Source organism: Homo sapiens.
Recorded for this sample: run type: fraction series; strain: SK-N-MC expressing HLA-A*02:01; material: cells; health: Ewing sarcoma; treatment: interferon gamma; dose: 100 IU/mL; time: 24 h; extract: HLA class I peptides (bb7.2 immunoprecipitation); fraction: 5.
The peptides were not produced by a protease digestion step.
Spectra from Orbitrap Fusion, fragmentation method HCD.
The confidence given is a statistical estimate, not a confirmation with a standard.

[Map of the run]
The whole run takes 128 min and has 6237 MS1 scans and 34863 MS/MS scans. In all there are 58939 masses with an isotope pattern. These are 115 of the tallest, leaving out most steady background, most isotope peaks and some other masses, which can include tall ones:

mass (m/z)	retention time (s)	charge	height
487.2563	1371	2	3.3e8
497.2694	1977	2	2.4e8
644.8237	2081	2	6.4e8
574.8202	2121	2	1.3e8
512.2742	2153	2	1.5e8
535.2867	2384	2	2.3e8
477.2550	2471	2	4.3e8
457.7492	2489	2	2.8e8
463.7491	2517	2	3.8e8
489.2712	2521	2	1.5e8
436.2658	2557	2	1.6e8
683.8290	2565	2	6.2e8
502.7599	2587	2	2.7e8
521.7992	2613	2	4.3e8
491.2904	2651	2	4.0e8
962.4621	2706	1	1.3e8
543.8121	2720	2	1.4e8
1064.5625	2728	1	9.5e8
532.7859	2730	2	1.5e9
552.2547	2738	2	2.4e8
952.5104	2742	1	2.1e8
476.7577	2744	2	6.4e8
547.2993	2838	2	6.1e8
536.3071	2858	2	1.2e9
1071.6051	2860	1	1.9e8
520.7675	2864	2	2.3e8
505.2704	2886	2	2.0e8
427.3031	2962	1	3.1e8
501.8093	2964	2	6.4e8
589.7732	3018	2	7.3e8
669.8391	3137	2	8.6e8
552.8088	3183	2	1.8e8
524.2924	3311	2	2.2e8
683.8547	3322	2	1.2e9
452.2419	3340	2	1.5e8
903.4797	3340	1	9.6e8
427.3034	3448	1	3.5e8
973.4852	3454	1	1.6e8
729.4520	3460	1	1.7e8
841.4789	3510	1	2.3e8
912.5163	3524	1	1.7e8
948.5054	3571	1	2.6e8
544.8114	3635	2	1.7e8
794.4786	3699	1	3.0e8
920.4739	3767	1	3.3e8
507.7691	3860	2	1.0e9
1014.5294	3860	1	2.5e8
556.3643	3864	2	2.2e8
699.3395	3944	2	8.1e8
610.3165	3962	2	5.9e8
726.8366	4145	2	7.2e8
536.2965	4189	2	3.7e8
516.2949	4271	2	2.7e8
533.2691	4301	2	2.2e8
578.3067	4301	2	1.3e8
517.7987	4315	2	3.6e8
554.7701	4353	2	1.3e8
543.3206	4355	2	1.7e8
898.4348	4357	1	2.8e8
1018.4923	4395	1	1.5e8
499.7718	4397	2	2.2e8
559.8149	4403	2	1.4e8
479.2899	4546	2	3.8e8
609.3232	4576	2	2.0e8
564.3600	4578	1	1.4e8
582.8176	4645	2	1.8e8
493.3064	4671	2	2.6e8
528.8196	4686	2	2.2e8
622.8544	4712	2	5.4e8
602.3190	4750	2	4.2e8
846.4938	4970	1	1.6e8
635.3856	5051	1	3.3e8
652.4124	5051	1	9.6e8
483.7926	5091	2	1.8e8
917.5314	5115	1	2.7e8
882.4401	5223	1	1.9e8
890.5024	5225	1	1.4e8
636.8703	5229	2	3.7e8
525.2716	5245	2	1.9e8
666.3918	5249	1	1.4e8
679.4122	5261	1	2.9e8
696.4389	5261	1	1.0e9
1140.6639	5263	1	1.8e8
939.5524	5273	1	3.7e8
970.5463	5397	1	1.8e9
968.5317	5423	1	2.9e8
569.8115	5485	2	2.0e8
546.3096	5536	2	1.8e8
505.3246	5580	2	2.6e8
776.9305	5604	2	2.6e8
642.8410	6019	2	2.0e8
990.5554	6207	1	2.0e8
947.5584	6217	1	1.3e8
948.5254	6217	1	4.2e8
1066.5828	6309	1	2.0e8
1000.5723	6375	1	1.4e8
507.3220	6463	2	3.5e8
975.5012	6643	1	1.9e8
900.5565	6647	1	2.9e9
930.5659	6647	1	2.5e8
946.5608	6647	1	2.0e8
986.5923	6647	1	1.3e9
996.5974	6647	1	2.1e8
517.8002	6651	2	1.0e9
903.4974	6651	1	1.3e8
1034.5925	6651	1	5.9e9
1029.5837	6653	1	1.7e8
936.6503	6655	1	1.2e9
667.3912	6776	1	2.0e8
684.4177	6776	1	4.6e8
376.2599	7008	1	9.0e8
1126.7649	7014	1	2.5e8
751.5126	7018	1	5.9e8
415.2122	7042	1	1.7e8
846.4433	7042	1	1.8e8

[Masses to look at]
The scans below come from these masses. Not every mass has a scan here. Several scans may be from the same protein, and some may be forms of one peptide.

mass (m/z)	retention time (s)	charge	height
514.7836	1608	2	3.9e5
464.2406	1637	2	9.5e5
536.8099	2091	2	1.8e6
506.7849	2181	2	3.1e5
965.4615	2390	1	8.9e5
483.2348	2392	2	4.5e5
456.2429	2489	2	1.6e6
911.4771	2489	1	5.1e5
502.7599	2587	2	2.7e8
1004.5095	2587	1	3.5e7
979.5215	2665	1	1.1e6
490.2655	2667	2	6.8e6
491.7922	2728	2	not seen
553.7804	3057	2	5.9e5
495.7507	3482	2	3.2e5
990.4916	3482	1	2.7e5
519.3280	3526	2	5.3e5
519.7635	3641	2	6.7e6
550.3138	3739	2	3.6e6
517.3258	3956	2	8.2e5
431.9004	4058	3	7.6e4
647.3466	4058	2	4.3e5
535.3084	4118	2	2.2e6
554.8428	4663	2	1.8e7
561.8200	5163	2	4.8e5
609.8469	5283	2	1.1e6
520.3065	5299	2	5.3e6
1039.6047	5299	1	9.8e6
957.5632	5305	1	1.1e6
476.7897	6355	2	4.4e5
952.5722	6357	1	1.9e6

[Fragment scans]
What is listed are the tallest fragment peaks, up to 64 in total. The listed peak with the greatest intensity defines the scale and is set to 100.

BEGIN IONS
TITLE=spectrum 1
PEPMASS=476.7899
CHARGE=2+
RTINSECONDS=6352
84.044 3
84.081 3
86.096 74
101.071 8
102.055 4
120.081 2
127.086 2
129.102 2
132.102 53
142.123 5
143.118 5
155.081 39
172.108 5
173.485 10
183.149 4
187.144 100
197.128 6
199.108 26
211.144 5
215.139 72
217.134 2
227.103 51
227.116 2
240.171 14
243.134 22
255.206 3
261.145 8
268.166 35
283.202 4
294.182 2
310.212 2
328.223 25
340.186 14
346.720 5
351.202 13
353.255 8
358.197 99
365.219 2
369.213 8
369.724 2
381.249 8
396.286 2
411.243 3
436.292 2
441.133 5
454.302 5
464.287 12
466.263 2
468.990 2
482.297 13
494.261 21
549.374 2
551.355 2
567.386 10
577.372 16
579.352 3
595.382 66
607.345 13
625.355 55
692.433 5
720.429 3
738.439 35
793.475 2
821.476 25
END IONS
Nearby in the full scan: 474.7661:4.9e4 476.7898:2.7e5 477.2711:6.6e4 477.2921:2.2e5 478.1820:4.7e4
Candidate: TILPGLPEL (high, 99%)
Peak identities: Imm-E-H2O (84.044) | Imm-L/I (86.096) | Imm-E (102.055) | internal PG-CO (127.086) | y(1)+ (132.102) | internal PG (155.081) | internal LP-CO (183.149) | a(2)+ (187.144) | b(2)-H2O+ (197.128) | internal PE-CO (199.108) | internal LP (211.144) | b(2)+ (215.139) | internal PE (227.103) | y(2)-H2O+ (243.134) | y(2)+ (261.145) | internal LPG (268.166) | b(3)-H2O+ (310.212) | b(3)+ (328.223) | y(3)-H2O+ (340.186) | y(3)+ (358.197) | internal PGLP (365.219) | internal ILPG (381.249) | a(5)+ (454.302) | b(5)-H2O+ (464.287) | b(5)+ (482.297) | internal PGLPE (494.261) | a(6)+ (567.386) | b(6)-H2O+ (577.372) | b(6)+ (595.382) | y(6)-H2O+ (607.345) | y(6)+ (625.355) | b(7)+ (692.433) | y(7)-H2O+ (720.429) | y(7)+ (738.439) | b(8)+ (821.476)

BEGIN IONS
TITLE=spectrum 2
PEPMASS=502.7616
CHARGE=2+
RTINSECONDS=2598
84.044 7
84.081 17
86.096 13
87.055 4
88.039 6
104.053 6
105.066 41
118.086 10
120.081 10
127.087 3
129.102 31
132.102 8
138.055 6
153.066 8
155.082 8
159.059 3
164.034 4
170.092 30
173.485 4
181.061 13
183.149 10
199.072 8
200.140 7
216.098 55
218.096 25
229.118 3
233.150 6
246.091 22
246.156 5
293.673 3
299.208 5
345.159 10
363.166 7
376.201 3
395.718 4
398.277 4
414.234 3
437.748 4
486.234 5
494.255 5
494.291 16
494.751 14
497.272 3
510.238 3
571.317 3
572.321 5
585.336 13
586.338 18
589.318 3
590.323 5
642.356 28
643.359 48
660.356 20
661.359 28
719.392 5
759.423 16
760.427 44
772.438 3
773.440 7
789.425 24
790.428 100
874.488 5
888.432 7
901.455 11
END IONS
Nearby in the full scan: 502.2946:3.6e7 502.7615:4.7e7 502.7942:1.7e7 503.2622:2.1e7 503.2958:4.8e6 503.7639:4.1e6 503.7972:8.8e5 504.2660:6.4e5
Candidate: SQFGPIERA (high, 98%)
Peak identities: Imm-E-H2O (84.044) | Imm-L/I (86.096) | Imm-F (120.081) | b(2)-NH3+ (199.072) | b(2)+ (216.098) | y(2)+ (246.156) | b(3)-H2O+ (345.159) | b(3)+ (363.166) | y(5)+ (585.336) | y(6)+ (642.356) | y(7)+ (789.425)

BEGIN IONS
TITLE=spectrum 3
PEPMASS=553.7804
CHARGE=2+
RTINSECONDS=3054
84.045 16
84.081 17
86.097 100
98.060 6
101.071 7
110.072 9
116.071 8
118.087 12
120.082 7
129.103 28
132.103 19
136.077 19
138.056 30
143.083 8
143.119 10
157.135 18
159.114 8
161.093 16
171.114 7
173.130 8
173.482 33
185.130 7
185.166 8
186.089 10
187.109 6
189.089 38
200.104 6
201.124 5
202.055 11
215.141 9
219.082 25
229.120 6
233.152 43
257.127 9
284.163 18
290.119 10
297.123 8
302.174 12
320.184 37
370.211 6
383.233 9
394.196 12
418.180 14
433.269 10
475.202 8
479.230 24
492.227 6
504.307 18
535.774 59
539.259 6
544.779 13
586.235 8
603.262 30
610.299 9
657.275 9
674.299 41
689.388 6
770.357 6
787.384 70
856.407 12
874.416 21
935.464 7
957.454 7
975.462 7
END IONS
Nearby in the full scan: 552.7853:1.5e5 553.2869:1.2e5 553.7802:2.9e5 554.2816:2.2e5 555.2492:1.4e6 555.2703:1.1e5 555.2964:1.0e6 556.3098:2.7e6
Candidate: AM(ox)AQGQAISTL (high, 99%)
Peak identities: Imm-Q-NH3 (84.045) | Imm-L/I (86.097) | Imm-Q (101.071) | y(1)+ (132.103) | internal AI-CO (157.135) | internal ST-CO (161.093) | internal IS-CO (173.130) | internal AI (185.130) | internal QG (186.089) | internal ST (189.089) | internal AQ (200.104) | internal IS (201.124) | y(2)-H2O+ (215.141) | b(2)+ (219.082) | y(2)+ (233.152) | internal AQG (257.127) | b(3)+ (290.119) | y(3)-H2O+ (302.174) | y(3)+ (320.184) | internal GQAI (370.211) | b(4)+ (418.180) | y(4)+ (433.269) | b(5)+ (475.202) | y(5)+ (504.307) | b(6)-CH4SO+ (539.259) | precursor-H2O++ (544.779) | b(6)-NH3+ (586.235) | b(6)+ (603.262) | b(7)-CH4SO+ (610.299) | b(7)-NH3+ (657.275) | b(7)+ (674.299) | y(7)+ (689.388) | b(8)-NH3+ (770.357) | b(8)+ (787.384) | b(9)-H2O+ (856.407) | b(9)+ (874.416) | b(10)-H2O+ (957.454) | b(10)+ (975.462)

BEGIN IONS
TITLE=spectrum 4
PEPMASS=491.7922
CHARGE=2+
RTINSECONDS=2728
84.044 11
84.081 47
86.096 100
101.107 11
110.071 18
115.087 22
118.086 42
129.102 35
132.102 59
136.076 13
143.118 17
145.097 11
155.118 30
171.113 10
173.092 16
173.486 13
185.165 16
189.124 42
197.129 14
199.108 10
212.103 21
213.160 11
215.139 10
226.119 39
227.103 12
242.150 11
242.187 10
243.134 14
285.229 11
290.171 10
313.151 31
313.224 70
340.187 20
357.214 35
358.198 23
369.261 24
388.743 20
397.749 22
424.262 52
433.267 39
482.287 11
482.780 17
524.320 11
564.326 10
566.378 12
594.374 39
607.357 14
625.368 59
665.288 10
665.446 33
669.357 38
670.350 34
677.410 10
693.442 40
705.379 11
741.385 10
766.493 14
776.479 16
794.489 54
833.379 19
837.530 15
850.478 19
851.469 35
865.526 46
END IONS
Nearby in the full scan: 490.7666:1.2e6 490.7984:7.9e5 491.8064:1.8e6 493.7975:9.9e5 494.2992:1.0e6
Candidate: KALPLCPQL (very low, 30%); other (medium, 70%)
Peak identities: Imm-Q-NH3 (84.044) | Imm-K-NH3 (84.081) | Imm-L/I (86.096) | a(1)+ (101.107) | y(1)+ (132.102) | b(4)-NH3++ (197.129) | y(2)-H2O+ (242.150) | y(2)-NH3+ (243.134) | a(3)+ (285.229) | b(3)+ (313.224) | y(3)-NH3+ (340.187) | y(3)+ (357.214)
Looks chimeric with: VLRPQVTAV [z=2] - y(1)+ (118.086) | y(2)+ (189.124) | b(2)+ (213.160) | y(3)+ (290.171) | b(3)+ (369.261) | b(5)+ (594.374) | b(6)+ (693.442) | b(7)+ (794.489) | b(8)+ (865.526)

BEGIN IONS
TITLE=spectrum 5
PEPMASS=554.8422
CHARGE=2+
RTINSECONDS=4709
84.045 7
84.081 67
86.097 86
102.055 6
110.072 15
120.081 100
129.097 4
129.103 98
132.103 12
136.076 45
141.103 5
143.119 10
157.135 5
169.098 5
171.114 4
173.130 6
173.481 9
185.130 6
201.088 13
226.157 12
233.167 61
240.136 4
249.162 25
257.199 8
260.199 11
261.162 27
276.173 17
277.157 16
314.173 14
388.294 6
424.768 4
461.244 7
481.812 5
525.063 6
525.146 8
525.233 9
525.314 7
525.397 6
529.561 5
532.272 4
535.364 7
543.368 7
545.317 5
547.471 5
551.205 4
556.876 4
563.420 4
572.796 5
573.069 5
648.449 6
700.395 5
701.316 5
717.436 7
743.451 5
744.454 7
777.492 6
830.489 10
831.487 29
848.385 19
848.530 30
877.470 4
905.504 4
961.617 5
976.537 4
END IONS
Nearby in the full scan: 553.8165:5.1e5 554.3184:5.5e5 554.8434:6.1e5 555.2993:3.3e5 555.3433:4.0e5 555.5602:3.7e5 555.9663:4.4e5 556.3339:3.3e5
Candidate: FLAEIFKKI (high, 99%)
Peak identities: Imm-E-H2O (84.045) | Imm-K-NH3 (84.081) | Imm-L/I (86.097) | Imm-E (102.055) | Imm-F (120.081) | y(1)+ (132.103) | internal LA-CO (157.135) | internal LA (185.130) | internal AE (201.088) | a(2)+ (233.167) | internal KK (257.199) | y(2)+ (260.199) | b(2)+ (261.162) | internal FK (276.173) | internal LAE (314.173) | y(3)+ (388.294) | y(7)++ (424.768) | b(4)+ (461.244) | y(4)+ (535.364) | y(5)+ (648.449) | y(6)+ (777.492) | b(7)-H2O+ (831.487) | y(7)+ (848.530) | y(8)+ (961.617)

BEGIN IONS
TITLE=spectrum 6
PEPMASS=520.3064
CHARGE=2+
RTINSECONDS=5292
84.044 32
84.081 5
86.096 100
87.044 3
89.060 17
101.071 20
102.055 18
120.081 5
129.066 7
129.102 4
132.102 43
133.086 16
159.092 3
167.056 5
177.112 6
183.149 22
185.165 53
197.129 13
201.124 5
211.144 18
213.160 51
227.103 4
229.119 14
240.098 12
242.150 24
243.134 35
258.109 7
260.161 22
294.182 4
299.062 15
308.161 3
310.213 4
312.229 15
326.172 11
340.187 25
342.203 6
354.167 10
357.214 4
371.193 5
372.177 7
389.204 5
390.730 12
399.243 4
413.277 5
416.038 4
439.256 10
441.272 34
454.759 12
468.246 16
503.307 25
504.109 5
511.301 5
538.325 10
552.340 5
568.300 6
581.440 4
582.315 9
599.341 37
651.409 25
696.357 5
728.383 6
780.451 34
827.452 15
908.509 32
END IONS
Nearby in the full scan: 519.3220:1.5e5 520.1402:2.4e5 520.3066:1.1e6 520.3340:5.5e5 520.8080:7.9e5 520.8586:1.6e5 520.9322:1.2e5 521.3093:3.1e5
Candidate: VIVEPLEQL (high, 99%)
Peak identities: Imm-E-H2O (84.044) | Imm-L/I (86.096) | Imm-Q (101.071) | Imm-E (102.055) | y(1)+ (132.102) | internal PL-CO (183.149) | a(2)+ (185.165) | internal VE-CO (201.124) | internal PL (211.144) | b(2)+ (213.160) | internal EP (227.103) | internal VE (229.119) | internal EQ-H2O (240.098) | y(2)-H2O+ (242.150) | y(2)-NH3+ (243.134) | internal EQ (258.109) | y(2)+ (260.161) | internal VEP-H2O (308.161) | b(3)+ (312.229) | internal VEP (326.172) | internal EPL (340.187) | internal IVE (342.203) | y(3)-H2O+ (371.193) | y(3)-NH3+ (372.177) | y(3)+ (389.204) | a(4)+ (413.277) | internal IVEP (439.256) | b(4)+ (441.272) | internal PLEQ (468.246) | precursor-H2O++ (511.301) | b(5)+ (538.325) | y(5)-NH3+ (582.315) | y(5)+ (599.341) | b(6)+ (651.409) | y(6)+ (728.383) | b(7)+ (780.451) | y(7)+ (827.452) | b(8)+ (908.509)

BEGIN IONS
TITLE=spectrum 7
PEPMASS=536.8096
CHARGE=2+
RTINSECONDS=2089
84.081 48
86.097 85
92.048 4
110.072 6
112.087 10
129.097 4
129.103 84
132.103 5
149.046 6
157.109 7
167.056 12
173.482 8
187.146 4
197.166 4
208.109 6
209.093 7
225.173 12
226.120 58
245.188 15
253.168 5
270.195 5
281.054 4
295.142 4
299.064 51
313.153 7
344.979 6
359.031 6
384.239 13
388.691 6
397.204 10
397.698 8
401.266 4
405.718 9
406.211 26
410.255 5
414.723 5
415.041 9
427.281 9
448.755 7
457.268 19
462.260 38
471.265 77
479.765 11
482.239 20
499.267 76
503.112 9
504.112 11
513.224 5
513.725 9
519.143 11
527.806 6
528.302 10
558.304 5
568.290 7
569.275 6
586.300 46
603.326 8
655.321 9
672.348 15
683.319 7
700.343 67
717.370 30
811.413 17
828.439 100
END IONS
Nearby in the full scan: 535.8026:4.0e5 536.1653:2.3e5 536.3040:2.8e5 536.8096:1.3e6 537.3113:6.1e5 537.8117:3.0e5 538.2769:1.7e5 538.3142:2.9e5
Candidate: RLNDSNKIL (high, 99%)
Peak identities: Imm-K-NH3 (84.081) | Imm-L/I (86.097) | Imm-R-NH3 (112.087) | y(1)+ (132.103) | y(2)+ (245.188) | b(2)-NH3+ (253.168) | b(2)+ (270.195) | b(3)+ (384.239) | b(7)-H2O++ (405.718) | b(7)-NH3++ (406.211) | b(7)++ (414.723) | b(8)-H2O++ (462.260) | b(8)++ (471.265) | b(4)-NH3+ (482.239) | b(4)+ (499.267) | precursor-H2O++ (527.806) | precursor-NH3++ (528.302) | a(5)+ (558.304) | b(5)-H2O+ (568.290) | b(5)-NH3+ (569.275) | b(5)+ (586.300) | a(6)+ (672.348) | b(6)-NH3+ (683.319) | b(6)+ (700.343) | b(7)-NH3+ (811.413) | b(7)+ (828.439)

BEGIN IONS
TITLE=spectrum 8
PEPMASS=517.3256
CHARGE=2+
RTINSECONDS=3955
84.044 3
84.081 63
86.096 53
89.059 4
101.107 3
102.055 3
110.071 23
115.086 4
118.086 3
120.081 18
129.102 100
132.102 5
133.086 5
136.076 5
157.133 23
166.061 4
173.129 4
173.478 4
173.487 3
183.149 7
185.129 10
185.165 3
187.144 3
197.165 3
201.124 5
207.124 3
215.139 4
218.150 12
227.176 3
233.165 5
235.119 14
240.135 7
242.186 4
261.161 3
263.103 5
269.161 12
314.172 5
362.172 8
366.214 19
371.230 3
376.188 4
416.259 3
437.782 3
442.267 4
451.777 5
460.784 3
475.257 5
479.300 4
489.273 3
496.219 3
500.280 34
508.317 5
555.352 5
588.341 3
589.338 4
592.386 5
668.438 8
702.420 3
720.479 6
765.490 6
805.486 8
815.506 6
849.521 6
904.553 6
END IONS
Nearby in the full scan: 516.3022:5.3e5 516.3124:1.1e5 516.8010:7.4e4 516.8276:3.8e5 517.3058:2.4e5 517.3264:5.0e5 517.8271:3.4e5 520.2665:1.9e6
Candidate: ALEKLLPHI (high, 99%)
Peak identities: Imm-E-H2O (84.044) | Imm-K-NH3 (84.081) | Imm-L/I (86.096) | Imm-K (101.107) | Imm-E (102.055) | Imm-H (110.071) | y(1)+ (132.102) | a(2)+ (157.133) | b(2)+ (185.129) | y(2)+ (269.161) | b(3)+ (314.172) | y(3)+ (366.214) | internal LEK (371.230) | y(7)-H2O++ (416.259) | b(4)+ (442.267) | b(8)++ (451.777) | y(4)+ (479.300) | precursor-H2O++ (508.317) | b(5)+ (555.352) | y(5)+ (592.386) | b(6)+ (668.438) | y(6)+ (720.479) | b(7)+ (765.490) | y(7)+ (849.521)

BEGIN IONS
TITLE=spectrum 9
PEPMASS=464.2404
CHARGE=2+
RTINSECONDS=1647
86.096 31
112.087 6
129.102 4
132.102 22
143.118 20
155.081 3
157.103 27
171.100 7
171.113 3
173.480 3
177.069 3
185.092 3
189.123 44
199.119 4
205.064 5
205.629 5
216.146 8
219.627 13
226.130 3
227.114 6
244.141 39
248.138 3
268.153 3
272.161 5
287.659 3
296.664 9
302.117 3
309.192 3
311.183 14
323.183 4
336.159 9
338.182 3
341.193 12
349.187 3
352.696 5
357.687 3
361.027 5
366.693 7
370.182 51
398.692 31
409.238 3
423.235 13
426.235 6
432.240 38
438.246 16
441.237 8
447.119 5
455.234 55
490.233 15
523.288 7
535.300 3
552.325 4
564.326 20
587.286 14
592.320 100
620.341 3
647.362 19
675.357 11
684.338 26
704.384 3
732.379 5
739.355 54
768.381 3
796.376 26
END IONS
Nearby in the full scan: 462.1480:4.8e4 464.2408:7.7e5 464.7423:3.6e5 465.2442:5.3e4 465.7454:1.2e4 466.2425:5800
Candidate: RSPPPGM(ox)GL (high, 99%)
Peak identities: Imm-L/I (86.096) | Imm-R-NH3 (112.087) | y(1)+ (132.102) | internal PG (155.081) | y(2)-H2O+ (171.113) | internal GM(ox)-CO (177.069) | internal SP (185.092) | y(2)+ (189.123) | internal GM(ox) (205.064) | a(2)+ (216.146) | b(4)++ (219.627) | b(2)-H2O+ (226.130) | b(2)-NH3+ (227.114) | b(2)+ (244.141) | b(5)++ (268.153) | y(3)-CH4SO+ (272.161) | b(6)-H2O++ (287.659) | b(6)++ (296.664) | internal PGM(ox) (302.117) | b(3)-H2O+ (323.183) | y(3)+ (336.159) | b(3)+ (341.193) | internal PPPG (349.187) | b(7)++ (370.182) | b(8)++ (398.692) | y(5)-CH4SO+ (426.235) | precursor-CH4SO++ (432.240) | b(4)+ (438.246) | precursor-H2O++ (455.234) | y(5)+ (490.233) | y(6)-CH4SO+ (523.288) | b(5)+ (535.300) | a(6)+ (564.326) | y(6)+ (587.286) | b(6)+ (592.320) | y(7)-CH4SO+ (620.341) | b(7)-CH4SO+ (675.357) | y(7)+ (684.338) | b(8)-CH4SO+ (732.379) | b(7)+ (739.355) | a(8)+ (768.381) | b(8)+ (796.376)

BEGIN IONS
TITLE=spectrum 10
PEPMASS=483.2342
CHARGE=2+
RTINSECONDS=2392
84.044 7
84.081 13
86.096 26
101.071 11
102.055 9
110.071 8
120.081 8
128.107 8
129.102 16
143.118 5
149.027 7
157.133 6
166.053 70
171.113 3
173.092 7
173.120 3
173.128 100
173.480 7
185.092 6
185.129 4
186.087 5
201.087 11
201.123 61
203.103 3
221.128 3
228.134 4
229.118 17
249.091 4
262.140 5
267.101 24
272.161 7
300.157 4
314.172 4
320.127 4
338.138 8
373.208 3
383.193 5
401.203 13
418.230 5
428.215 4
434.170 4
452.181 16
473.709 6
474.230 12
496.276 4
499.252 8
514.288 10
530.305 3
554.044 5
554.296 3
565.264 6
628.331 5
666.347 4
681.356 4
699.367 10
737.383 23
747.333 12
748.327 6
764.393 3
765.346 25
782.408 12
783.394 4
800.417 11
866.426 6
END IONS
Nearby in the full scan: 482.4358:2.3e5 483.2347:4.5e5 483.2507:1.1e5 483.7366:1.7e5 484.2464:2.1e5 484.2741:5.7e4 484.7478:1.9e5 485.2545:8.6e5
Candidate: TVAEINATM(ox) (high, 99%)
Peak identities: Imm-E-H2O (84.044) | Imm-L/I (86.096) | Imm-E (102.055) | internal VA-CO (143.118) | y(1)+ (166.053) | internal VA (171.113) | internal AT (173.092) | a(2)+ (173.128) | internal NA (186.087) | internal AE (201.087) | b(2)+ (201.123) | y(2)-CH4SO+ (203.103) | internal IN (228.134) | y(2)-H2O+ (249.091) | y(2)+ (267.101) | b(3)+ (272.161) | internal VAE (300.157) | internal AEI (314.172) | y(3)-H2O+ (320.127) | y(3)+ (338.138) | a(4)+ (373.208) | b(4)-H2O+ (383.193) | b(4)+ (401.203) | internal AEIN (428.215) | y(4)-H2O+ (434.170) | y(4)+ (452.181) | precursor-H2O++ (474.230) | b(5)-H2O+ (496.276) | b(5)+ (514.288) | y(5)+ (565.264) | b(6)+ (628.331) | b(7)-H2O+ (681.356) | b(7)+ (699.367) | y(7)-H2O+ (747.333) | y(7)+ (765.346) | b(8)-H2O+ (782.408) | b(8)-NH3+ (783.394) | b(8)+ (800.417)

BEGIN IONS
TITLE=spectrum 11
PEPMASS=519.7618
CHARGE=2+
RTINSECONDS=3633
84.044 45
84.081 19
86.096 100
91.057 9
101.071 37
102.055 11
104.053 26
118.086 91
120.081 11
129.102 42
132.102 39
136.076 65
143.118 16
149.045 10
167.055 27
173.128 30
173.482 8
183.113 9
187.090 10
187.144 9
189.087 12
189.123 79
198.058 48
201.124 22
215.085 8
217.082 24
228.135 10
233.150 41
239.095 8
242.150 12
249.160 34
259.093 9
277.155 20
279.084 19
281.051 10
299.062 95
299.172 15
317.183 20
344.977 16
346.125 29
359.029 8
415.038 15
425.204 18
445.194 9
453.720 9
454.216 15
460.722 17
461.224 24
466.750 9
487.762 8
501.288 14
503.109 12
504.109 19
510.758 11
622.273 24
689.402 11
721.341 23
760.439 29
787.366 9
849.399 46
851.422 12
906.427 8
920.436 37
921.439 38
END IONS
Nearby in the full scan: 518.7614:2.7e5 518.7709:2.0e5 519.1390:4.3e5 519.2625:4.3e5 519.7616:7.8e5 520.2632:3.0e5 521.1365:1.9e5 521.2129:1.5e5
Candidate: M(ox)MAGMKIQL (low, 45%); MM(ox)AGMKIQL (low, 45%)
These differ only in where the modification sits.
Peak identities (top candidate): Imm-Q-NH3 (84.044) | Imm-K-NH3 (84.081) | Imm-L/I (86.096) | Imm-Q (101.071) | Imm-M (104.053) | y(1)+ (132.102) | b(2)-CH4SO+ (215.085) | y(2)-H2O+ (242.150) | b(2)+ (279.084) | b(8)++ (454.216) | precursor-CH4SO++ (487.762) | precursor-H2O++ (510.758) | y(6)+ (689.402) | y(7)+ (760.439)
Looks chimeric with: YLSEEVQAV [z=2] - y(1)+ (118.086) | y(2)+ (189.123) | b(2)+ (277.155) | y(3)+ (317.183) | b(5)+ (622.273) | b(6)+ (721.341) | b(7)+ (849.399) | b(8)+ (920.436)

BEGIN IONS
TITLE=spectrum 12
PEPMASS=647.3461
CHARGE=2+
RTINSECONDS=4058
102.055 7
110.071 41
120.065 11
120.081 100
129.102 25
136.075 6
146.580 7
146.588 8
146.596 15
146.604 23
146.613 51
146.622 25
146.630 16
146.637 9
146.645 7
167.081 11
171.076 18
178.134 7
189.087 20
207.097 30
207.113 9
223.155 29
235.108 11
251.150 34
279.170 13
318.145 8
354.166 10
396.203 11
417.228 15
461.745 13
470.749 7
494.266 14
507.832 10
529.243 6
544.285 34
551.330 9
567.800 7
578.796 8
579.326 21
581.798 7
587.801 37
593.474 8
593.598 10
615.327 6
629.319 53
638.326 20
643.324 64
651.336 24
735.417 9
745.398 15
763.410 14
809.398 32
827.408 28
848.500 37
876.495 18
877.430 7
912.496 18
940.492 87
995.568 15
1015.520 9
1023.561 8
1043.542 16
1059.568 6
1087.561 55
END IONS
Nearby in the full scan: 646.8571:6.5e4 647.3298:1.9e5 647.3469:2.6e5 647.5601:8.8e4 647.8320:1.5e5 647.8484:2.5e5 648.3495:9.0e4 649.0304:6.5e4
Candidate: HLYDKGSTIFL (fairly high, 90%)
Peak identities: Imm-H (110.071) | Imm-F (120.081) | Imm-Y (136.075) | a(2)+ (223.155) | b(2)+ (251.150) | y(2)+ (279.170) | b(3)-H2O+ (396.203) | b(4)+ (529.243) | b(10)++ (581.798) | b(9)+ (1015.520) | y(9)+ (1043.542)
Looks chimeric with: RM(ox)LPEPSLFST [z=2] - y(1)+ (120.065) | y(2)+ (207.097) | y(3)+ (354.166) | b(3)+ (417.228) | b(5)+ (643.324) | y(6)+ (651.336) | b(7)+ (827.408) | y(8)+ (877.430) | b(8)+ (940.492) | b(9)+ (1087.561)

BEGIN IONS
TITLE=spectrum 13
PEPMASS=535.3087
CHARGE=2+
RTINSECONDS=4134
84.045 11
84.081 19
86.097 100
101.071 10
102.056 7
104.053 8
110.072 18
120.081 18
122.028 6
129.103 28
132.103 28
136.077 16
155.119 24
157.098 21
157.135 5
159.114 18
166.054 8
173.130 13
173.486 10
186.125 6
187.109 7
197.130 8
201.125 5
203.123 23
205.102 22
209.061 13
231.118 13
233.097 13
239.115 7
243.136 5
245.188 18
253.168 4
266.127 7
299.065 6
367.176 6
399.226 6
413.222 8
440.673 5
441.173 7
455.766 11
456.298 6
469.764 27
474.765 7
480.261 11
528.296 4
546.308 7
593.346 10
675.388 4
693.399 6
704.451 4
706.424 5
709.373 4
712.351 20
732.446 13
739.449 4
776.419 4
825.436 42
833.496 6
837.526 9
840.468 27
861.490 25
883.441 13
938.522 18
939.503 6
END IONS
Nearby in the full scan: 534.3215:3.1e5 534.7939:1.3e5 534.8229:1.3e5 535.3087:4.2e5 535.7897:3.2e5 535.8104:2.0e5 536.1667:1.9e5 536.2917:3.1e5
Candidate: TMITHQILL (high, 99%)
Peak identities: Imm-Q-NH3 (84.045) | Imm-L/I (86.097) | Imm-Q (101.071) | Imm-M (104.053) | Imm-H (110.072) | y(1)+ (132.103) | a(2)+ (205.102) | b(2)+ (233.097) | y(2)+ (245.188) | internal THQ (367.176) | b(7)++ (413.222) | b(8)++ (469.764) | internal ITHQ (480.261) | b(6)+ (712.351) | b(7)+ (825.436) | y(7)+ (837.526) | b(8)+ (938.522)

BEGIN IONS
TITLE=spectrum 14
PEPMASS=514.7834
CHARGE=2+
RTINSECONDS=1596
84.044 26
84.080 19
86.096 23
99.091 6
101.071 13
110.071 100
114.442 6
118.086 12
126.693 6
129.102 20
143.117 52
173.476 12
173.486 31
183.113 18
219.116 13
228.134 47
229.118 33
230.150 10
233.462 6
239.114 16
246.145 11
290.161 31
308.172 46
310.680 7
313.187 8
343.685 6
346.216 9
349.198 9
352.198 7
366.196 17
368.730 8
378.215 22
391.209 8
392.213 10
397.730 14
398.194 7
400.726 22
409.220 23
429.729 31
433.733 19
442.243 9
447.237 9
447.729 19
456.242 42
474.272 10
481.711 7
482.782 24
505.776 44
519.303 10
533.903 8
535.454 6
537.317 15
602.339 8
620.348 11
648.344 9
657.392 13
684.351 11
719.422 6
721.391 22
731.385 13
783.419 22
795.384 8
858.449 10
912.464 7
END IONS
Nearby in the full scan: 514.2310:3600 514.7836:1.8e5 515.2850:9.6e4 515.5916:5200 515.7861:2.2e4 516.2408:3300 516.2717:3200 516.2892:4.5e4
Candidate: GLHTKM(ox)VQV (high, 99%)
Peak identities: Imm-Q-NH3 (84.044) | Imm-K-NH3 (84.080) | Imm-L/I (86.096) | Imm-Q (101.071) | Imm-H (110.071) | y(1)+ (118.086) | a(2)+ (143.117) | y(2)-H2O+ (228.134) | y(2)-NH3+ (229.118) | internal TK (230.150) | internal HT (239.114) | y(2)+ (246.145) | b(3)-H2O+ (290.161) | b(3)+ (308.172) | y(6)-H2O++ (352.198) | b(4)-H2O+ (391.209) | b(7)++ (392.213) | y(7)-CH4SO++ (397.730) | b(4)+ (409.220) | y(7)++ (429.729) | b(8)-H2O++ (447.237) | b(8)-NH3++ (447.729) | b(8)++ (456.242) | precursor-CH4SO++ (482.782) | precursor-H2O++ (505.776) | b(5)-H2O+ (519.303) | b(5)+ (537.317) | y(5)+ (620.348) | y(6)-CH4SO+ (657.392) | b(6)+ (684.351) | b(7)-CH4SO+ (719.422) | y(6)+ (721.391) | b(7)+ (783.419) | y(7)+ (858.449)

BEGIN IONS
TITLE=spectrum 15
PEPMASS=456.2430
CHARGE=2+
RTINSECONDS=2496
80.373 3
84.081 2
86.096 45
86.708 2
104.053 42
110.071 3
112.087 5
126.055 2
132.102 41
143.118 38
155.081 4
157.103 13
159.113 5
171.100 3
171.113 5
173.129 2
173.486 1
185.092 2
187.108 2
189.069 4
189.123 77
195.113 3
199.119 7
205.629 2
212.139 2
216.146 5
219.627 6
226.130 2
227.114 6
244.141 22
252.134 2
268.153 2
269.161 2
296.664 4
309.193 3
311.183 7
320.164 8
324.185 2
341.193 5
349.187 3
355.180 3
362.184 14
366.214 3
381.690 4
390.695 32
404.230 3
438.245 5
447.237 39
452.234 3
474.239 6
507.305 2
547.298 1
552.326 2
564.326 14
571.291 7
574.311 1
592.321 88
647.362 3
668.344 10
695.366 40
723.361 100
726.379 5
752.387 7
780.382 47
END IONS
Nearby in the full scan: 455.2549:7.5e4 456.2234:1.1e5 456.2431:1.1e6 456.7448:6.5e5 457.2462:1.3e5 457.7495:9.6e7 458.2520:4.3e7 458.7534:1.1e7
Relative to scan 9, this peptide measures about 15.99 Da lighter. The peaks in common include scan 9's b(3)+, b(4)+, b(4)++, b(5)++, b(6)+, b(6)++, y(1)+ and y(2)+. Shifted by that mass, divided by the ion's charge: scan 9's b(7)+ to 723.361, b(7)++ to 362.184, b(8)+ to 780.382, b(8)++ to 390.695, y(3)+ to 320.164.
Candidate: RSPPPGMGL (high, 99%)
Peak identities: Imm-L/I (86.096) | Imm-M (104.053) | Imm-R-NH3 (112.087) | y(1)+ (132.102) | internal PG (155.081) | y(2)-H2O+ (171.113) | internal SP (185.092) | internal GM (189.069) | y(2)+ (189.123) | internal PP (195.113) | a(2)+ (216.146) | b(4)++ (219.627) | b(2)-H2O+ (226.130) | b(2)-NH3+ (227.114) | b(2)+ (244.141) | internal PPG (252.134) | b(5)++ (268.153) | b(6)++ (296.664) | y(3)+ (320.164) | b(3)+ (341.193) | internal PPPG (349.187) | b(7)++ (362.184) | b(8)-H2O++ (381.690) | b(8)++ (390.695) | b(4)+ (438.245) | precursor-H2O++ (447.237) | y(5)+ (474.239) | a(6)+ (564.326) | y(6)+ (571.291) | b(6)-H2O+ (574.311) | b(6)+ (592.321) | y(7)+ (668.344) | a(7)+ (695.366) | b(7)+ (723.361) | a(8)+ (752.387) | b(8)+ (780.382)

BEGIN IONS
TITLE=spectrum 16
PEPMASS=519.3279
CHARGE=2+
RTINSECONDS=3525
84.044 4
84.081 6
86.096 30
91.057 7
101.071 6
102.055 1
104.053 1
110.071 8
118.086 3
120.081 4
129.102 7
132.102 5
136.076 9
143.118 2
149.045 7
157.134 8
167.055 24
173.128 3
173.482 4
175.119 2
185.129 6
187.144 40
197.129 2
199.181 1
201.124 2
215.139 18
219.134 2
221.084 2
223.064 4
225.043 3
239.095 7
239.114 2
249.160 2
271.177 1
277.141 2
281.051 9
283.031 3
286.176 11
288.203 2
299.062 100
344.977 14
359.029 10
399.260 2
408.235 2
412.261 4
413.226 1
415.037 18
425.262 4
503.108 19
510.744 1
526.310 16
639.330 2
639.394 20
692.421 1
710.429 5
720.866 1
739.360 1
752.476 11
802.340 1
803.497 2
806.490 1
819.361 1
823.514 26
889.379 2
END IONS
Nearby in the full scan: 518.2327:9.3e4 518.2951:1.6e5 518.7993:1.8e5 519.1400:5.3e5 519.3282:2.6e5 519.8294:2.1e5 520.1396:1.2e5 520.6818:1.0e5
Candidate: TLALLTHRL (high, 99%)
Peak identities: Imm-L/I (86.096) | Imm-H (110.071) | y(1)+ (132.102) | a(2)+ (187.144) | b(2)-H2O+ (197.129) | b(2)+ (215.139) | y(2)-NH3+ (271.177) | b(3)+ (286.176) | y(2)+ (288.203) | b(4)+ (399.260) | y(3)-NH3+ (408.235) | y(7)++ (412.261) | y(3)+ (425.262) | y(4)+ (526.310) | y(5)+ (639.394) | y(6)+ (752.476) | y(7)-NH3+ (806.490) | y(7)+ (823.514)

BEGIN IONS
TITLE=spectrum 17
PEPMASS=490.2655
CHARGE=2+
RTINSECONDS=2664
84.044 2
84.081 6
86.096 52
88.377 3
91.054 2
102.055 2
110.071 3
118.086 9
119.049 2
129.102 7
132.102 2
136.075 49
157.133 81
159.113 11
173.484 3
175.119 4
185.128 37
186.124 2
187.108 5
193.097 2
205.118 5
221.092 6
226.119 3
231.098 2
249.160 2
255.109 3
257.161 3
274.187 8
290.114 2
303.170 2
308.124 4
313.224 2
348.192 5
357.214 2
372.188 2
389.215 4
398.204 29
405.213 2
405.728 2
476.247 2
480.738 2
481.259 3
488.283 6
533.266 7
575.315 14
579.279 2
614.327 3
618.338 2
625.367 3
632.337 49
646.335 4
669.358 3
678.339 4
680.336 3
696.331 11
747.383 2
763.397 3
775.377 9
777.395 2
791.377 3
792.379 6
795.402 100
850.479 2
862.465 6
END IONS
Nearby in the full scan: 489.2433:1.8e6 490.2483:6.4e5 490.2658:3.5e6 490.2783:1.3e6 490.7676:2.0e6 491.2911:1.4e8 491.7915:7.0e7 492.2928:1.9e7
Candidate: AIYGSVDRV (high, 99%)
Peak identities: Imm-L/I (86.096) | y(1)+ (118.086) | Imm-Y (136.075) | a(2)+ (157.133) | internal SV-CO (159.113) | b(2)+ (185.128) | internal SV (187.108) | internal YG-CO (193.097) | internal YG (221.092) | y(2)-NH3+ (257.161) | y(2)+ (274.187) | internal YGS-H2O (290.114) | internal YGS (308.124) | b(3)+ (348.192) | y(3)-NH3+ (372.188) | y(3)+ (389.215) | y(7)++ (398.204) | b(4)+ (405.213) | precursor-H2O++ (481.259) | y(4)+ (488.283) | y(5)+ (575.315) | y(6)-H2O+ (614.327) | y(6)+ (632.337) | y(7)-H2O+ (777.395) | y(7)+ (795.402)

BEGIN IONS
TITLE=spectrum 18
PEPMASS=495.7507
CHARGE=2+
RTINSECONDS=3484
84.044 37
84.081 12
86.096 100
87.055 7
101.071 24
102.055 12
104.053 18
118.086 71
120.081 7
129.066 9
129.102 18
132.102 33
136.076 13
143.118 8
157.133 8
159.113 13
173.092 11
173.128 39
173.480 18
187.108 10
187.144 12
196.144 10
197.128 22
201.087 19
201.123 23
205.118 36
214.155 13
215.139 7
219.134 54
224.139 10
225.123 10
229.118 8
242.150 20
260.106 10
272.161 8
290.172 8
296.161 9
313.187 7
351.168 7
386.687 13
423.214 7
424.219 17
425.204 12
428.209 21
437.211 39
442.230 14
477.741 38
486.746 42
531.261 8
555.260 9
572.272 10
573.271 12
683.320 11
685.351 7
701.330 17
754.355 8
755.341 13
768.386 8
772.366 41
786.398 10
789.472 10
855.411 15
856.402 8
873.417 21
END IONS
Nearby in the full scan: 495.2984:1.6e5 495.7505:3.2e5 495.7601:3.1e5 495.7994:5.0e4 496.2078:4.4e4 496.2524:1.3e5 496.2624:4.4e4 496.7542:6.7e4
Candidate: QLAEMQATV (high, 99%)
Peak identities: Imm-E-H2O (84.044) | Imm-L/I (86.096) | a(1)+ (101.071) | Imm-E (102.055) | Imm-M (104.053) | y(1)+ (118.086) | internal AT (173.092) | internal AE (201.087) | y(2)-H2O+ (201.123) | a(2)+ (214.155) | y(2)+ (219.134) | b(2)-H2O+ (224.139) | b(2)-NH3+ (225.123) | b(2)+ (242.150) | internal MQ (260.106) | y(3)-H2O+ (272.161) | y(3)+ (290.172) | b(3)-NH3+ (296.161) | b(3)+ (313.187) | b(4)-H2O+ (424.219) | b(4)-NH3+ (425.204) | b(4)+ (442.230) | precursor-H2O++ (486.746) | y(5)-H2O+ (531.261) | b(5)-H2O+ (555.260) | b(5)+ (573.271) | b(6)-H2O+ (683.320) | b(6)+ (701.330) | b(7)-H2O+ (754.355) | b(7)-NH3+ (755.341) | b(7)+ (772.366) | b(8)-H2O+ (855.411) | b(8)+ (873.417)

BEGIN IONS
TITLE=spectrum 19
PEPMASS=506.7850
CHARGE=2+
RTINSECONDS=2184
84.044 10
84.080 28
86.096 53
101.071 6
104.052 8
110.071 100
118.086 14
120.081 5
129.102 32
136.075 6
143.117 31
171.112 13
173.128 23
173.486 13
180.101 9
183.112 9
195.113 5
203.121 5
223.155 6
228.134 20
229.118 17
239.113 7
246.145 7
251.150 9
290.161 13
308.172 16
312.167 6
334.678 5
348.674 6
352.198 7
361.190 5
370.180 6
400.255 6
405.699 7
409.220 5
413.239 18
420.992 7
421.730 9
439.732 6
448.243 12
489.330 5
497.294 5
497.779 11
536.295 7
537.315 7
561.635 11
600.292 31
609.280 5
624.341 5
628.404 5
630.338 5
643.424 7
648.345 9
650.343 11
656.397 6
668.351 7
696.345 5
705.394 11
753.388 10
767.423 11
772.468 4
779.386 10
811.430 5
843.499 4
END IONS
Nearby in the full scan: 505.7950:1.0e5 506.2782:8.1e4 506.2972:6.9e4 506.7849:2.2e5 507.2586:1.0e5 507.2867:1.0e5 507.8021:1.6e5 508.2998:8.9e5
Relative to scan 14, the neutral mass is about 16.00 Da lighter. Shared peaks include scan 14's b(3)+, b(4)+, b(5)+, y(1)+ and y(2)+. Shifted by that mass, divided by the ion's charge: that scan's b(6)+ to 668.351, b(7)+ to 767.423, b(8)++ to 448.243, y(6)+ to 705.394, y(7)++ to 421.730.
Candidate: GLHTKMVQV (high, 99%)
Peak identities: Imm-Q-NH3 (84.044) | Imm-K-NH3 (84.080) | Imm-L/I (86.096) | Imm-Q (101.071) | Imm-M (104.052) | Imm-H (110.071) | y(1)+ (118.086) | a(2)+ (143.117) | b(2)+ (171.112) | internal LH-CO (223.155) | y(2)-H2O+ (228.134) | y(2)-NH3+ (229.118) | internal HT (239.113) | y(2)+ (246.145) | internal LH (251.150) | b(3)-H2O+ (290.161) | b(3)+ (308.172) | b(6)++ (334.678) | internal LHT (352.198) | internal TKM (361.190) | b(4)+ (409.220) | y(7)++ (421.730) | b(8)-NH3++ (439.732) | b(8)++ (448.243) | precursor-H2O++ (497.779) | b(5)+ (537.315) | b(6)-H2O+ (650.343) | b(6)+ (668.351) | y(6)+ (705.394) | b(7)+ (767.423)

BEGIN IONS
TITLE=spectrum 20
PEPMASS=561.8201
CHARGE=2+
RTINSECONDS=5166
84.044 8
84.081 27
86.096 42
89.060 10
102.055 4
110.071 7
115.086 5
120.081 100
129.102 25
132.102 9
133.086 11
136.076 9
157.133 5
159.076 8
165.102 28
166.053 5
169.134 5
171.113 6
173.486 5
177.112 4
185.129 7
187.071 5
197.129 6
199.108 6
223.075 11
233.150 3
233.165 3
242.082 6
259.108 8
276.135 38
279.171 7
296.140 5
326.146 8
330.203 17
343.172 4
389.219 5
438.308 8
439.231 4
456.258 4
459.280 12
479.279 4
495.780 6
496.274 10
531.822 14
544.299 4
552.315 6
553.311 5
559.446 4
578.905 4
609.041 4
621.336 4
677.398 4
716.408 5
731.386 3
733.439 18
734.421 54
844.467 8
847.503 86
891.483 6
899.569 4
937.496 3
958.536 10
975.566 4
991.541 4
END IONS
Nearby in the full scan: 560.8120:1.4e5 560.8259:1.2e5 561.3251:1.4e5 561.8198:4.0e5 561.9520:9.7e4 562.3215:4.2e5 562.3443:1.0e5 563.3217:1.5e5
Candidate: FQIGERIFL (high, 99%)
Peak identities: Imm-E-H2O (84.044) | Imm-L/I (86.096) | Imm-E (102.055) | Imm-F (120.081) | y(1)+ (132.102) | internal GE-CO (159.076) | internal IG (171.113) | internal GE (187.071) | b(2)-NH3+ (259.108) | b(2)+ (276.135) | y(2)+ (279.171) | y(5)-H2O++ (330.203) | internal GER (343.172) | b(3)+ (389.219) | internal IGER (456.258) | y(8)-H2O++ (479.279) | b(8)++ (496.274) | precursor-NH3++ (553.311) | y(5)+ (677.398) | y(6)-H2O+ (716.408) | b(6)+ (731.386) | y(6)+ (734.421) | b(7)+ (844.467) | y(7)+ (847.503) | y(8)-NH3+ (958.536) | y(8)+ (975.566) | b(8)+ (991.541)

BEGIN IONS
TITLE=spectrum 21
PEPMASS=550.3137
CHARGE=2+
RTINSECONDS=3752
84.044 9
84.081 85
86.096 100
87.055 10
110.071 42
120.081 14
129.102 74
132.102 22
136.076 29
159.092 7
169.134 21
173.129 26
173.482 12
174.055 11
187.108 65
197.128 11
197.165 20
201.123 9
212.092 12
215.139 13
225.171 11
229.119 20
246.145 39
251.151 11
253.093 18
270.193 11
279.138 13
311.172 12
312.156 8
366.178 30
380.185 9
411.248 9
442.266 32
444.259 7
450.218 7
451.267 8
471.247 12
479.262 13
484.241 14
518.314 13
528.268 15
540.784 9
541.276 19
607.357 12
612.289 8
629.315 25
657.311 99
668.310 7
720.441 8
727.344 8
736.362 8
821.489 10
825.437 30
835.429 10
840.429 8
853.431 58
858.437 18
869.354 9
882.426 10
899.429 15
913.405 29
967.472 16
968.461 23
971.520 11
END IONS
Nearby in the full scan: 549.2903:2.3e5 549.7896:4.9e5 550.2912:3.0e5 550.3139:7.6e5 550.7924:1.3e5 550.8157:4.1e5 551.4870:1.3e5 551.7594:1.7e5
Candidate: KILDHLTM(ox)I (high, 99%)
Peak identities: Imm-K-NH3 (84.081) | Imm-L/I (86.096) | Imm-H (110.071) | y(1)+ (132.102) | y(2)-CH4SO+ (215.139) | y(2)+ (279.138) | y(3)+ (380.185) | b(7)++ (411.248) | precursor-CH4SO++ (518.314) | b(5)+ (607.357) | b(6)+ (720.441) | y(6)-H2O+ (727.344) | b(7)+ (821.489) | y(7)-H2O+ (840.429) | y(7)+ (858.437) | y(8)+ (971.520)

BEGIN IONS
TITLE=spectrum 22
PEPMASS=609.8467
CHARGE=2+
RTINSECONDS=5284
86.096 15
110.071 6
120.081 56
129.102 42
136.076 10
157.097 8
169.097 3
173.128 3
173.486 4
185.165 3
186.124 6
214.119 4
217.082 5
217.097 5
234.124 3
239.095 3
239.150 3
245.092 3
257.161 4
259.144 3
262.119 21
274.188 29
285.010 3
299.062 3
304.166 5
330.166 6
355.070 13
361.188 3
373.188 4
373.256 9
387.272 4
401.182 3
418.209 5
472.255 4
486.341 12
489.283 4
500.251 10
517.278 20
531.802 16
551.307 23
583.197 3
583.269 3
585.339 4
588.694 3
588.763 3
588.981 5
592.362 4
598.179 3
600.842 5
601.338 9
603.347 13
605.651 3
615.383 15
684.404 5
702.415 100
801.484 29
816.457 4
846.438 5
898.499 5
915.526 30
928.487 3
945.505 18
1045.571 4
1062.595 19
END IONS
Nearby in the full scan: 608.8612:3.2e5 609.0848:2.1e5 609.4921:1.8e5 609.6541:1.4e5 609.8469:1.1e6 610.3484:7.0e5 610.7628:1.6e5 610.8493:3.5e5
Candidate: GVFNVSELVRV (high, 99%)
Peak identities: Imm-L/I (86.096) | Imm-F (120.081) | a(2)+ (129.102) | b(2)+ (157.097) | internal NV-CO (186.124) | internal NV (214.119) | internal SE (217.082) | internal FN-CO (234.124) | y(2)-NH3+ (257.161) | internal FN (262.119) | y(2)+ (274.188) | b(3)+ (304.166) | internal SEL (330.166) | internal VFN (361.188) | y(3)+ (373.256) | b(4)-NH3+ (401.182) | b(4)+ (418.209) | y(4)+ (486.341) | a(5)+ (489.283) | b(5)-NH3+ (500.251) | b(5)+ (517.278) | y(9)++ (531.802) | b(10)++ (551.307) | precursor-H2O++ (600.842) | precursor-NH3++ (601.338) | y(5)+ (615.383) | y(6)-H2O+ (684.404) | y(6)+ (702.415) | y(7)+ (801.484) | b(8)+ (846.438) | y(8)-NH3+ (898.499) | y(8)+ (915.526) | b(9)-NH3+ (928.487) | b(9)+ (945.505) | y(9)-NH3+ (1045.571) | y(9)+ (1062.595)

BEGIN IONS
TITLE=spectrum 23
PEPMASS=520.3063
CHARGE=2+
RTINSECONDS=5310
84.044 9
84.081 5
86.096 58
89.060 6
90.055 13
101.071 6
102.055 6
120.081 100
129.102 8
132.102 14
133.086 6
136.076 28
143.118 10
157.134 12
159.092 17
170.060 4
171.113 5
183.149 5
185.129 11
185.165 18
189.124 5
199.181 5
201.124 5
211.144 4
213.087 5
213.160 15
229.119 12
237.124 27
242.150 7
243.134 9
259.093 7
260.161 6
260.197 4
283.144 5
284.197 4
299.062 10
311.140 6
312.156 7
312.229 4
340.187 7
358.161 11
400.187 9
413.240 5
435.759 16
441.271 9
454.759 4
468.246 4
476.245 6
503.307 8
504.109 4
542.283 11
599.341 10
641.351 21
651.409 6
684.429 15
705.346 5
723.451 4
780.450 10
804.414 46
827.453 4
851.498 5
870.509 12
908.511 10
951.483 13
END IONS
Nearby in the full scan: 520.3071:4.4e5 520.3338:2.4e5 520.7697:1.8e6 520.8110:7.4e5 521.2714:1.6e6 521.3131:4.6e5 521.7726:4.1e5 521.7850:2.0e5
Same precursor as scan 6 and at about the same time. Recurring here: that scan's b(4)+, b(6)+, b(7)+, b(8)+, y(1)+, y(2)+, y(5)+ and y(7)+.
Candidate: VIVEPLEQL (high, 99%)
Peak identities: Imm-E-H2O (84.044) | Imm-L/I (86.096) | Imm-Q (101.071) | Imm-E (102.055) | y(1)+ (132.102) | a(2)+ (185.165) | b(2)+ (213.160) | y(2)-H2O+ (242.150) | y(2)-NH3+ (243.134) | y(2)+ (260.161) | b(3)+ (312.229) | internal EPL (340.187) | b(4)+ (441.271) | internal PLEQ (468.246) | y(5)+ (599.341) | b(6)+ (651.409) | b(7)+ (780.450) | y(7)+ (827.453) | b(8)+ (908.511)
Looks chimeric with: ALVEEVYFA [z=2] - y(1)+ (90.055) | b(2)+ (185.129) | y(2)+ (237.124) | b(3)+ (284.197) | y(3)+ (400.187) | b(4)+ (413.240) | b(5)+ (542.283) | b(6)+ (641.351) | b(7)+ (804.414) | b(8)+ (951.483)

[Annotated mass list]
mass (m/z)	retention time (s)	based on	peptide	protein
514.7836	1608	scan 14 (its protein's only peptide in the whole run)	GLHTKM(ox)VQV	XDH (rests on one peptide)
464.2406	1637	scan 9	RSPPPGM(ox)GL	SFPQ
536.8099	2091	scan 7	RLNDSNKIL	CKAP5
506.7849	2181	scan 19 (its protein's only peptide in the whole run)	GLHTKMVQV	XDH (rests on one peptide)
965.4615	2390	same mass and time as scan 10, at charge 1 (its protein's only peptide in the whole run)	TVAEINATM(ox)	SEPTIN11 (rests on one peptide)
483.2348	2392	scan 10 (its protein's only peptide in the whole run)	TVAEINATM(ox)	SEPTIN11 (rests on one peptide)
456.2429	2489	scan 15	RSPPPGMGL	SFPQ
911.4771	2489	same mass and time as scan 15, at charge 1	RSPPPGMGL	SFPQ
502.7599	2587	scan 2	SQFGPIERA	SFPQ
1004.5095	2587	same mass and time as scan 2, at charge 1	SQFGPIERA	SFPQ
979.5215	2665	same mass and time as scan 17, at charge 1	AIYGSVDRV	VIRMA
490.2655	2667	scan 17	AIYGSVDRV	VIRMA
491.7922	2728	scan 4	KALPLCPQL (only a guess)	NLRC5, if the peptide is right
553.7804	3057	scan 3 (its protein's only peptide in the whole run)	AM(ox)AQGQAISTL	GLCE (rests on one peptide)
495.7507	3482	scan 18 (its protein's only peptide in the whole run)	QLAEMQATV	CEP83 (rests on one peptide)
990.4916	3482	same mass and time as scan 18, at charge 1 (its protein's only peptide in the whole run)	QLAEMQATV	CEP83 (rests on one peptide)
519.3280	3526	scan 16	TLALLTHRL	NLRC5
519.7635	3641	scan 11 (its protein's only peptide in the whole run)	M(ox)MAGMKIQL (site uncertain)	NTS (rests on one peptide)
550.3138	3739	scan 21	KILDHLTM(ox)I	CKAP5
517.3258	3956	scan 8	ALEKLLPHI	RPLP0P6 (or a close relative)
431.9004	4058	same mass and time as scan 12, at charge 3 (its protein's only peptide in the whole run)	HLYDKGSTIFL	CEMIP2 (rests on one peptide)
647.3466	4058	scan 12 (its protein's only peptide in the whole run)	HLYDKGSTIFL	CEMIP2 (rests on one peptide)
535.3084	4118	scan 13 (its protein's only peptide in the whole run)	TMITHQILL	TARBP1 (rests on one peptide)
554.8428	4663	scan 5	FLAEIFKKI	CKAP5
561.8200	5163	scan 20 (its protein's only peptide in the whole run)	FQIGERIFL	TSPEAR (rests on one peptide)
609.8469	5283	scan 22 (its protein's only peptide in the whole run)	GVFNVSELVRV	NFIB (rests on one peptide)
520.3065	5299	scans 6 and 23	VIVEPLEQL	SFPQ
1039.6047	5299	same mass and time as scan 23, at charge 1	VIVEPLEQL	SFPQ
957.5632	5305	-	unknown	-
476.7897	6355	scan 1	TILPGLPEL	NLRC5
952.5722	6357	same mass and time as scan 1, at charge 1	TILPGLPEL	NLRC5

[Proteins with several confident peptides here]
- Scans 1 and 16: 2 peptides of Protein NLRC5 (NLRC5, Q86WI3). These scans cover residues 1566-1574 and 1628-1636 of its 1866 residues. Scan 4 may belong here too.
- Scans 2, 6, 9, 15 and 23: 3 peptides of Splicing factor, proline- and glutamine-rich (SFPQ, P23246). These scans cover residues 32-40, 392-400 and 445-453 of its 707 residues.
- Scans 5, 7 and 21: 3 peptides of Cytoskeleton-associated protein 5 (CKAP5, Q14008). These scans cover residues 908-916, 1774-1782 and 1832-1840 of its 2032 residues.